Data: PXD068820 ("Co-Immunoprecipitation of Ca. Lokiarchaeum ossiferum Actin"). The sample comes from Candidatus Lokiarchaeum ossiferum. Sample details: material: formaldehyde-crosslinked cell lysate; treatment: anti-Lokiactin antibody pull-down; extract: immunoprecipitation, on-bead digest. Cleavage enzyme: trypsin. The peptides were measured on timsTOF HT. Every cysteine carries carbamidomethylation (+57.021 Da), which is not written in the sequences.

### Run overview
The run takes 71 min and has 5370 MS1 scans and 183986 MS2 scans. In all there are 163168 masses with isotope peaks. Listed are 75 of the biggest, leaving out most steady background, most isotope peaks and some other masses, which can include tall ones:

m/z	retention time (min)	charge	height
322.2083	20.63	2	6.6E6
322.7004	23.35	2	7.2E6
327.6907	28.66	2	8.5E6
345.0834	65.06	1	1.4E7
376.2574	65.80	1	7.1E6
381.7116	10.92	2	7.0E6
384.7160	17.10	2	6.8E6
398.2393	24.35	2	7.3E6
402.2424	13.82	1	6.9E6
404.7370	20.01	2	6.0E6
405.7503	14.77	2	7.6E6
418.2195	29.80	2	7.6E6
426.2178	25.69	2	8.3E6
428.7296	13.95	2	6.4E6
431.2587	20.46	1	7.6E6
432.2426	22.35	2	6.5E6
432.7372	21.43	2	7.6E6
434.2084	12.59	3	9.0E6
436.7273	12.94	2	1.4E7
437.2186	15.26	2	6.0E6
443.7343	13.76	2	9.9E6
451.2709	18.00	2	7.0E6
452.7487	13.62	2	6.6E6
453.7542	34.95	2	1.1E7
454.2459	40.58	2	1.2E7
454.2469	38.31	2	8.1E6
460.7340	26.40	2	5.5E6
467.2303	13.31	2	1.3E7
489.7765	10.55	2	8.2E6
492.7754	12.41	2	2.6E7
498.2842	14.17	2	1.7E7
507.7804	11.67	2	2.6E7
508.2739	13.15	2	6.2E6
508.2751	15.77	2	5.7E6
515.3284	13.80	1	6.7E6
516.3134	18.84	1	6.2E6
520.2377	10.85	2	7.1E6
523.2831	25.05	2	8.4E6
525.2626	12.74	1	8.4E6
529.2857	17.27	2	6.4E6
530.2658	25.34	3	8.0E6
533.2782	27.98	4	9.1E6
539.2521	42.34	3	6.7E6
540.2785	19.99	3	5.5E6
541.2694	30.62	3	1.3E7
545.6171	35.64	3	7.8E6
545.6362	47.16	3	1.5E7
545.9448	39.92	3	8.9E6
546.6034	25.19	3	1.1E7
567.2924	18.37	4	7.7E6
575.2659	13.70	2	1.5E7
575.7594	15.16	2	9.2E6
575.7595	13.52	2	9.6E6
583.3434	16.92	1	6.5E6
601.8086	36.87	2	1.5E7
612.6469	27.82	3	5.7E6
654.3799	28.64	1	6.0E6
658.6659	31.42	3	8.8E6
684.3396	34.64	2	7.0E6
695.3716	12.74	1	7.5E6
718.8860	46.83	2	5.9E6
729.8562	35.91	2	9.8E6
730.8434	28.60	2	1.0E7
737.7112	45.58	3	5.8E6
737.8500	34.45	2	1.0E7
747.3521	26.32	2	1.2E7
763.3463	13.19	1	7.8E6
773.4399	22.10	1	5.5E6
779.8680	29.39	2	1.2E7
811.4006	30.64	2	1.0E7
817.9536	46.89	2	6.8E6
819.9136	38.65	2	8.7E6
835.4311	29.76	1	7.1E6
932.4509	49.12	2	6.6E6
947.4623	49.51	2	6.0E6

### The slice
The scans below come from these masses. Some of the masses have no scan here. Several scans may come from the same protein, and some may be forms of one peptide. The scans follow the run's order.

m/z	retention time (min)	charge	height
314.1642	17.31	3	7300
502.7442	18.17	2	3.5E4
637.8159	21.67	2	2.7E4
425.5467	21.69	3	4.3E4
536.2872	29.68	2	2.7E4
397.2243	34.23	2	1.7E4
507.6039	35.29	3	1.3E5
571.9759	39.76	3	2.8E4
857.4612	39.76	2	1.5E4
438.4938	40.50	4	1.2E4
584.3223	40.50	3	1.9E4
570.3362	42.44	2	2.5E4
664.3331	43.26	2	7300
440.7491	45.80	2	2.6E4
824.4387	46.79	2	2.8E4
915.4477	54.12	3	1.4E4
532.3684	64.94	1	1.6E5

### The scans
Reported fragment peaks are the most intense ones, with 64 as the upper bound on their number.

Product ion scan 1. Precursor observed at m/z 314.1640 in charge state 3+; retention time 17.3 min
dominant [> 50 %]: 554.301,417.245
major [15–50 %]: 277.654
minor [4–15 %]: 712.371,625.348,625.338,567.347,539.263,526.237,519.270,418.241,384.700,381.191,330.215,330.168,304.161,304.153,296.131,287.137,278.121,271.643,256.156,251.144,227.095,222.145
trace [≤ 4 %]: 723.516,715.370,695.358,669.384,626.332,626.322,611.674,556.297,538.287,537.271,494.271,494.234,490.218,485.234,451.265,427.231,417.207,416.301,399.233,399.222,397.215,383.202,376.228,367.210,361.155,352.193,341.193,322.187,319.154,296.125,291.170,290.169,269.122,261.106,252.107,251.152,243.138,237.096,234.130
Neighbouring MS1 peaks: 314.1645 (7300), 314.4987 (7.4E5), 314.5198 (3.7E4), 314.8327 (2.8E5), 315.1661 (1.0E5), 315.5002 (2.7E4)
Top hit: EVSAHLER 99%
Fragment matches: 304.161 = y2, 417.245 = y3, 554.301 = y4, 277.654 = y4 2+, 625.338 = y5, 712.371 = y6, 287.137 = y2-NH3, 399.233 = y3-H2O, 537.271 = y4-NH3, 397.215 = y7-H2O 2+, 296.131 = SAH internal, 322.187 = AHL internal

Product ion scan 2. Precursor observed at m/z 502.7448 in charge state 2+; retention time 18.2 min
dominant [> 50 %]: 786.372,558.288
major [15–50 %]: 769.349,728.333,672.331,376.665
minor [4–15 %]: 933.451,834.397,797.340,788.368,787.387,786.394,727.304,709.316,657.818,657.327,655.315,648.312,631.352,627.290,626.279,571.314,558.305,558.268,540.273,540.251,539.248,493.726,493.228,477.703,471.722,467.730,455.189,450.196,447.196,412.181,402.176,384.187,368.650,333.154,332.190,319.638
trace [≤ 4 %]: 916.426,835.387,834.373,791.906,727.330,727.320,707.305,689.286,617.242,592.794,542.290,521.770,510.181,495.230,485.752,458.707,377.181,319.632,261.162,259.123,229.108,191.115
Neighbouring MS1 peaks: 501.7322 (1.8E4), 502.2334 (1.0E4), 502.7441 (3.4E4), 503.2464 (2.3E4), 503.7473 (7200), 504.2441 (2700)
Top hit: AFNNPEANK 99%
Fragment matches: 332.190 = y3, 558.288 = y5, 672.331 = y6, 786.372 = y7, 933.451 = y8, 333.154 = b3, 447.196 = b4, 540.273 = y5-H2O, 655.315 = y6-NH3, 769.349 = y7-NH3, 916.426 = y8-NH3, 458.707 = y8-NH3 2+, 727.304 = b7-NH3, 191.115 = a2, 412.181 = NPEA internal, 455.189 = NNPE internal

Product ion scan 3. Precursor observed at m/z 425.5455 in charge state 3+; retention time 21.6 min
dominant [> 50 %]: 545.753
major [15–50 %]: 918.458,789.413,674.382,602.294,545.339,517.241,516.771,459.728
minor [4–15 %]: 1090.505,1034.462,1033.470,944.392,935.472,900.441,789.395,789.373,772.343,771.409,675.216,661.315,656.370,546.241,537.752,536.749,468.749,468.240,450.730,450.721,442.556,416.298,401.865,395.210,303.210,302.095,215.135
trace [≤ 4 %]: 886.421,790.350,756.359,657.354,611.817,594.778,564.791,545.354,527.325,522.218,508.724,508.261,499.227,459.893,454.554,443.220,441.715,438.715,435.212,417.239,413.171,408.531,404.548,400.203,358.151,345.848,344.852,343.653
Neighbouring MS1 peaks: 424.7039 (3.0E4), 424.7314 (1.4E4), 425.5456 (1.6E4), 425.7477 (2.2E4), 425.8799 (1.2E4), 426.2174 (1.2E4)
Top hit: ALGDEDEEIRK 99%
Fragment matches: 303.210 = y2, 416.298 = y3, 545.339 = y4, 674.382 = y5, 789.413 = y6, 395.210 = y6 2+, 918.458 = y7, 459.728 = y7 2+, 1033.470 = y8, 517.241 = y8 2+, 1090.505 = y9, 545.753 = y9 2+, 602.294 = y10 2+, 401.865 = y10 3+, 527.325 = y4-H2O, 656.370 = y5-H2O, 657.354 = y5-NH3, 771.409 = y6-H2O, 900.441 = y7-H2O, 450.721 = y7-H2O 2+, 508.724 = y8-NH3 2+, 536.749 = y9-H2O 2+

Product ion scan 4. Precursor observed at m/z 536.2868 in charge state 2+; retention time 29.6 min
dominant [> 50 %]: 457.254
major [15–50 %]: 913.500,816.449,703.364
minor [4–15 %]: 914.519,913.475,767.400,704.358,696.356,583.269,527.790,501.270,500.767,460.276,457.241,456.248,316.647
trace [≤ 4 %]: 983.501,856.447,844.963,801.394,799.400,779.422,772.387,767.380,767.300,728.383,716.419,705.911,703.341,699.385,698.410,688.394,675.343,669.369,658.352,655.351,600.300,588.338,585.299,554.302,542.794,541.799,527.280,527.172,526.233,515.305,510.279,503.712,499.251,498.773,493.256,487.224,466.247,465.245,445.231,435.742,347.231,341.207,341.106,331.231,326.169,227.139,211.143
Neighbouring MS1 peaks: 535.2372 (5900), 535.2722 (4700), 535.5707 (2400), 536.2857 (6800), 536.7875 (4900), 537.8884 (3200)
Top hit: ASPLDQEIAK 99%
Fragment matches: 331.231 = y3, 460.276 = y4, 588.338 = y5, 703.364 = y6, 816.449 = y7, 913.500 = y8, 457.254 = y8 2+, 500.767 = y9 2+, 983.501 = y9-NH3, 527.280 = p-H2O 2+, 211.143 = PL internal, 326.169 = PLD internal, 583.269 = PLDQE internal, 696.356 = PLDQEI internal

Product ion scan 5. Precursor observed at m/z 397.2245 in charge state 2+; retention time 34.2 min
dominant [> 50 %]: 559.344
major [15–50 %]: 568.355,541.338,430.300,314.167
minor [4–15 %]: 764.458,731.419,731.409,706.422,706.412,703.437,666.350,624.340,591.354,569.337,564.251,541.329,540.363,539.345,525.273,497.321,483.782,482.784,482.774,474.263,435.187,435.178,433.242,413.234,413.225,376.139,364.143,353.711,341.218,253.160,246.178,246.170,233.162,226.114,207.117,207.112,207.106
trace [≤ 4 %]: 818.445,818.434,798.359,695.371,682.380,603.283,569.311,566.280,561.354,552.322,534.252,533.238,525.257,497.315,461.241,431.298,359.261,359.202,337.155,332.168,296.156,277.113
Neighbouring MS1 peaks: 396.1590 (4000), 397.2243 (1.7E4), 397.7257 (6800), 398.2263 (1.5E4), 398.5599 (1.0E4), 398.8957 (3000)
Top hit: SFEALVK 80%
Fragment matches: 246.178 = y2, 359.261 = y3, 430.300 = y4, 559.344 = y5, 706.412 = y6, 353.711 = y6 2+, 435.187 = b4, 541.338 = y5-H2O, 207.112 = a2, 461.241 = FEAL internal

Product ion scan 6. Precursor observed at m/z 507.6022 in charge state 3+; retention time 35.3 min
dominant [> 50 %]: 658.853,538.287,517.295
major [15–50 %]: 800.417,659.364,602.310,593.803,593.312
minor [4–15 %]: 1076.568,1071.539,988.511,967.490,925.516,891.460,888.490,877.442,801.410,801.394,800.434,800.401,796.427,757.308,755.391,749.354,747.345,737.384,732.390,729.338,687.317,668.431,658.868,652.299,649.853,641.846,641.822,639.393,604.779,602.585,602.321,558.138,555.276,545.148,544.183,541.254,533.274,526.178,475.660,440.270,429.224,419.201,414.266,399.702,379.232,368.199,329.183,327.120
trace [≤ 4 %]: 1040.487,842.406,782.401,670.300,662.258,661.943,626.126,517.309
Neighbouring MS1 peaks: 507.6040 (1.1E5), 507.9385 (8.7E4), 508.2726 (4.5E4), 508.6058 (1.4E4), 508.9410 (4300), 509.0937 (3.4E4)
Top hit: no confident match

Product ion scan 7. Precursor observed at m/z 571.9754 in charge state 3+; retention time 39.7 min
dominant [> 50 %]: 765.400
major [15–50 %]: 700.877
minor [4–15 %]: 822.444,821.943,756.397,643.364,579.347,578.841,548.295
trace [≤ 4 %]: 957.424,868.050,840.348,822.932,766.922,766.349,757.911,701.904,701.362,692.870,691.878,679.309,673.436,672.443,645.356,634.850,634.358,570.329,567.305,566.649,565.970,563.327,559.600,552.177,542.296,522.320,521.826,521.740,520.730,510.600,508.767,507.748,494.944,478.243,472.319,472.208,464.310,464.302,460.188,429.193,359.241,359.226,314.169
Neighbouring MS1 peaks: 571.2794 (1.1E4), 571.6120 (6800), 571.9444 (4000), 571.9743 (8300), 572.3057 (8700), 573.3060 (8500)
Top hit: ALEDENDRVVTIAIR 99%
Fragment matches: 359.241 = y3, 472.319 = y4, 672.443 = y6, 464.310 = y8 2+, 521.826 = y9 2+, 578.841 = y10 2+, 643.364 = y11 2+, 700.877 = y12 2+, 765.400 = y13 2+, 510.600 = y13 3+, 821.943 = y14 2+, 548.295 = y14 3+, 314.169 = b3, 429.193 = b4, 472.208 = b8 2+, 521.740 = b9 2+, 570.329 = y10-NH3 2+, 634.358 = y11-H2O 2+, 634.850 = y11-NH3 2+, 691.878 = y12-H2O 2+, 756.397 = y13-H2O 2+, 565.970 = p-H2O 3+, 579.347 = y10 2+ M+1

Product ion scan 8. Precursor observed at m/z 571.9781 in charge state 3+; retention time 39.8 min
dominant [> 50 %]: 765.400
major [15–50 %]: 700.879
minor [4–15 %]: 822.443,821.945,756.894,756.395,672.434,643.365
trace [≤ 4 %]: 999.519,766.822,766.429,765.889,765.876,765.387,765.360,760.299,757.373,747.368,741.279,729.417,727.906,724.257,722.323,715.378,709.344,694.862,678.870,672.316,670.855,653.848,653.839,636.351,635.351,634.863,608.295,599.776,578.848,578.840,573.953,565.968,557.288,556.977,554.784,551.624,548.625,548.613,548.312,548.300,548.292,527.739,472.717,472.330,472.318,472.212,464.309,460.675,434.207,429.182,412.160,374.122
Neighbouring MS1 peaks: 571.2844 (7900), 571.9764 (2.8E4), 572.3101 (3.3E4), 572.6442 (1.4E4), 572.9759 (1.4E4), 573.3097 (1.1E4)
The same precursor as scan 7 and at about the same time. Shared peaks include that scan's y6, y8 2+, y10 2+, y11 2+, y12 2+, y13 2+, y14 2+ and y14 3+.
Top hit: ALEDENDRVVTIAIR 99%
Fragment matches: 472.330 = y4, 672.434 = y6, 464.309 = y8 2+, 578.840 = y10 2+, 643.365 = y11 2+, 700.879 = y12 2+, 765.400 = y13 2+, 821.945 = y14 2+, 548.300 = y14 3+, 472.212 = b8 2+, 634.863 = y11-NH3 2+, 756.395 = y13-H2O 2+, 756.894 = y13-NH3 2+, 565.968 = p-H2O 3+, 374.122 = EDE internal, 822.443 = y14 2+ M+1

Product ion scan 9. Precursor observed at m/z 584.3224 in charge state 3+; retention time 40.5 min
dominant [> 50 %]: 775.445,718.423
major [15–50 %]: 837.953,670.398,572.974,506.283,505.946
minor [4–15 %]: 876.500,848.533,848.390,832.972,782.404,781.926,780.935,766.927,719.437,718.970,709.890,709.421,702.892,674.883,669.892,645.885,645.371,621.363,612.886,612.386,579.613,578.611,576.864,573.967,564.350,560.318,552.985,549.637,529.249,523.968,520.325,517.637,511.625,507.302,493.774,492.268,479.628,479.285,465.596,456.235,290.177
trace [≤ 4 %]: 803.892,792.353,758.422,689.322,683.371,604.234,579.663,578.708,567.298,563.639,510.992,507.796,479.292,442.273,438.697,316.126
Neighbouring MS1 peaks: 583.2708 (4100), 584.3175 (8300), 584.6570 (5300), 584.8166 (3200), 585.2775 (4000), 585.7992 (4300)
Top hit: SNNPDAIRPLIHLYK 99%
Fragment matches: 560.318 = y4, 442.273 = y7 2+, 520.325 = y8 2+, 576.864 = y9 2+, 612.386 = y10 2+, 669.892 = y11 2+, 718.423 = y12 2+, 479.285 = y12 3+, 775.445 = y13 2+, 316.126 = b3, 709.421 = y12-H2O 2+, 766.927 = y13-NH3 2+, 612.886 = y10 2+ M+1

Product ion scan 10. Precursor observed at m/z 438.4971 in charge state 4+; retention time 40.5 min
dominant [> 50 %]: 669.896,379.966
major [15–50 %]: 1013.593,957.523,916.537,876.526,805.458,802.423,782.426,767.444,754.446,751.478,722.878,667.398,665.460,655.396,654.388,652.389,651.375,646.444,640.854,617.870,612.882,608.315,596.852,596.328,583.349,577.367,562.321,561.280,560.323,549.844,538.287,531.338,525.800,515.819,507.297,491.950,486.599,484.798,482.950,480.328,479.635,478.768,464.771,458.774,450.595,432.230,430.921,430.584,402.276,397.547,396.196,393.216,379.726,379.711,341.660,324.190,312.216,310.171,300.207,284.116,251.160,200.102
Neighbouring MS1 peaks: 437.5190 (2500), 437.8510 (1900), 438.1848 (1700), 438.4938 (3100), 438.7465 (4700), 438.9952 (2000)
Top hit: SNNPDAIRPLIHLYK 60%
Fragment matches: 310.171 = y2, 560.323 = y4, 669.896 = y11 2+, 596.328 = b11 2+

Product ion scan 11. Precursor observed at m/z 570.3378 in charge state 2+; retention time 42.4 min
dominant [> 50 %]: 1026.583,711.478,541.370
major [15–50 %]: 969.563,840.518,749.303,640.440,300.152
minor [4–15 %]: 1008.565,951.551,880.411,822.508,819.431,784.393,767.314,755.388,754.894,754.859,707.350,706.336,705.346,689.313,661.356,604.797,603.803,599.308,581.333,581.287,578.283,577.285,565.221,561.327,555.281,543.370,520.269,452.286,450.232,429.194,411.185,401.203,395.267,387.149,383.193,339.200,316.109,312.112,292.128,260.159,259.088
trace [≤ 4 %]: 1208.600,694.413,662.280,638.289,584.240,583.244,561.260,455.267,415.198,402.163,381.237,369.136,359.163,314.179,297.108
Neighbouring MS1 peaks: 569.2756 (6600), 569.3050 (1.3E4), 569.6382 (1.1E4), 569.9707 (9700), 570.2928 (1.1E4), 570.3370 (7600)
Top hit: IGEEAVPALIK 99%
Fragment matches: 541.370 = y5, 640.440 = y6, 711.478 = y7, 840.518 = y8, 969.563 = y9, 1026.583 = y10, 300.152 = b3, 429.194 = b4, 599.308 = b6, 822.508 = y8-H2O, 951.551 = y9-H2O, 1008.565 = y10-H2O, 411.185 = b4-H2O, 581.287 = b6-H2O, 401.203 = a4, 561.327 = p-H2O 2+, 339.200 = AVPA internal, 387.149 = GEEA internal, 395.267 = PALI internal

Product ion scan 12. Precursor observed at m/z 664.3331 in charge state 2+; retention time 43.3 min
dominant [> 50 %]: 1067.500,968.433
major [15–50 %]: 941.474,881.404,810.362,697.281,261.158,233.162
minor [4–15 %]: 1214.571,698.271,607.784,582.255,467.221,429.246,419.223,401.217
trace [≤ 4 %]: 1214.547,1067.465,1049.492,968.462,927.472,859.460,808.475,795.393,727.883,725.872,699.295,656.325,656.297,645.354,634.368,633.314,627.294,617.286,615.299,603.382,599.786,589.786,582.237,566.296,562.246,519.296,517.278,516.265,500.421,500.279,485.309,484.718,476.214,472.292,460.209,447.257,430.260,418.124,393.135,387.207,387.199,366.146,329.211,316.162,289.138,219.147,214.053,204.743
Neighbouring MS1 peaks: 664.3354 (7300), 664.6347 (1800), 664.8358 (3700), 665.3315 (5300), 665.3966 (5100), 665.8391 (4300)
Top hit: IFVSALDDEYR 99%
Fragment matches: 467.221 = y3, 582.255 = y4, 697.281 = y5, 810.362 = y6, 881.404 = y7, 968.433 = y8, 484.718 = y8 2+, 1067.500 = y9, 1214.571 = y10, 607.784 = y10 2+, 261.158 = b2, 447.257 = b4, 476.214 = y8-NH3 2+, 1049.492 = y9-H2O, 429.246 = b4-H2O, 500.279 = b5-H2O, 233.162 = a2

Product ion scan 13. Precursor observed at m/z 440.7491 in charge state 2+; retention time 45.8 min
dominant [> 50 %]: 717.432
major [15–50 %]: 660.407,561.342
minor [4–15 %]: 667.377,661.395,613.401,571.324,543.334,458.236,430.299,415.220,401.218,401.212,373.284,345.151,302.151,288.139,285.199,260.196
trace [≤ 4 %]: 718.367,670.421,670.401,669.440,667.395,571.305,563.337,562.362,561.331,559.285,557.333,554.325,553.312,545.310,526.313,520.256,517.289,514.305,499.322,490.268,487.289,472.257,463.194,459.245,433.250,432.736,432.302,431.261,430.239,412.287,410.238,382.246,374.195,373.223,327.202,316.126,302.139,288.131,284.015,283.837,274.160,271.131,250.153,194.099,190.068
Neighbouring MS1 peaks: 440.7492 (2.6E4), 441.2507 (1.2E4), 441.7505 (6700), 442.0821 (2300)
Top hit: YGVMGLLK 99%
Fragment matches: 260.196 = y2, 373.284 = y3, 430.299 = y4, 561.342 = y5, 660.407 = y6, 717.432 = y7, 412.287 = y4-H2O, 302.151 = b3-H2O, 288.139 = GVM internal, 401.218 = VMGL internal

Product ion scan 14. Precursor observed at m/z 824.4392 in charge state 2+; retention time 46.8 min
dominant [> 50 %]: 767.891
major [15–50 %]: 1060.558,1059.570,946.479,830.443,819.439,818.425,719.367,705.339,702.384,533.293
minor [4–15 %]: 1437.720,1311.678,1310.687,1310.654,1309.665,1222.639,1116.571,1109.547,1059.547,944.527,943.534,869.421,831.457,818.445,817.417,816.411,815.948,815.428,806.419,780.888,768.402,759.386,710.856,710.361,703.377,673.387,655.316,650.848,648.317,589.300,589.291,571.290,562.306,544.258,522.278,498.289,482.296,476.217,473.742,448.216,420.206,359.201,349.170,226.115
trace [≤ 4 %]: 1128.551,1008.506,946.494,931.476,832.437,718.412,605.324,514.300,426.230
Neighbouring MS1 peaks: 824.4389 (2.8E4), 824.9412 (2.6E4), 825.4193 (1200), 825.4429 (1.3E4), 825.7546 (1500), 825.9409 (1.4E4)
Top hit: IPQSYIQLGDIASDK 99%
Fragment matches: 349.170 = y3, 420.206 = y4, 533.293 = y5, 648.317 = y6, 705.339 = y7, 818.425 = y8, 946.479 = y9, 473.742 = y9 2+, 1059.570 = y10, 1222.639 = y11, 1309.665 = y12, 1437.720 = y13, 719.367 = y13 2+, 767.891 = y14 2+, 426.230 = b4, 589.300 = b5, 702.384 = b6, 830.443 = b7, 943.534 = b8, 710.361 = y13-H2O 2+, 710.856 = y13-NH3 2+, 759.386 = y14-NH3 2+, 571.290 = b5-H2O, 815.428 = p-H2O 2+, 476.217 = PQSY internal

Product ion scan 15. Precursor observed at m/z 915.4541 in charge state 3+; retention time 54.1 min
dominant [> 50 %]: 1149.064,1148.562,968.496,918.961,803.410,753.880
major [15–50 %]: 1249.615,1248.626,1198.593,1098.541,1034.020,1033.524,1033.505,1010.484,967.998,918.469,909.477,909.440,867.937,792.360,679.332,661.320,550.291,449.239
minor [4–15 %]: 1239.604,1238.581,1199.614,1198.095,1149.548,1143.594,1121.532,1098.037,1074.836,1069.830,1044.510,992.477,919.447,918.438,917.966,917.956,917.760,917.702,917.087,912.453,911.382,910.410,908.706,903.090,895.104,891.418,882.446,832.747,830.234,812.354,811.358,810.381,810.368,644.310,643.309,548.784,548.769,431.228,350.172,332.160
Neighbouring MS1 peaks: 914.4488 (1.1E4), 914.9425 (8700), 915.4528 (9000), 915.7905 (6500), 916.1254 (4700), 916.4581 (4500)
Top hit: none found

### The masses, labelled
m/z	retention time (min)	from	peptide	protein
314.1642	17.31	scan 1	EVSAHLER	HEAT repeat domain-containing protein (A0ABY6HX82)
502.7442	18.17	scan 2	AFNNPEANK	HEAT repeat domain-containing protein (A0ABY6HX82)
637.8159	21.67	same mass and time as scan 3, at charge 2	ALGDEDEEIRK	HEAT repeat domain-containing protein (A0ABY6HX82)
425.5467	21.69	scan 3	ALGDEDEEIRK	HEAT repeat domain-containing protein (A0ABY6HX82)
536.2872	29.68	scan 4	ASPLDQEIAK	HEAT repeat domain-containing protein (A0ABY6HX82)
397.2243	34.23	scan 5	SFEALVK (uncertain)	HEAT repeat domain-containing protein (A0ABY6HX82), if the peptide is right
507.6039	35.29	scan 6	unlabelled	-
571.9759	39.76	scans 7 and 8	ALEDENDRVVTIAIR	HEAT repeat domain-containing protein (A0ABY6HX82)
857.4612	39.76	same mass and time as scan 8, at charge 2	ALEDENDRVVTIAIR	HEAT repeat domain-containing protein (A0ABY6HX82)
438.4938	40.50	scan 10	SNNPDAIRPLIHLYK (uncertain)	HEAT repeat domain-containing protein (A0ABY6HX82), if the peptide is right
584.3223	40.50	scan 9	SNNPDAIRPLIHLYK	HEAT repeat domain-containing protein (A0ABY6HX82)
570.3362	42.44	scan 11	IGEEAVPALIK	HEAT repeat domain-containing protein (A0ABY6HX82)
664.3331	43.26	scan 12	IFVSALDDEYR	HEAT repeat domain-containing protein (A0ABY6HX82)
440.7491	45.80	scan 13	YGVMGLLK	HEAT repeat domain-containing protein (A0ABY6HX82)
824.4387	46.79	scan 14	IPQSYIQLGDIASDK	HEAT repeat domain-containing protein (A0ABY6HX82)
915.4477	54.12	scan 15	unlabelled	-
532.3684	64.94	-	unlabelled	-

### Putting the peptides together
- Scans 1, 2, 3, 4, 7, 8, 9, 11, 12, 13 and 14: 10 peptides of HEAT repeat domain-containing protein (NEF87_004405, A0ABY6HX82). These scans cover residues 22-31, 125-135, 160-198, 202-209, 223-237, 242-256 and 306-320 of its 337 residues. Scans 5 and 10 may belong here too.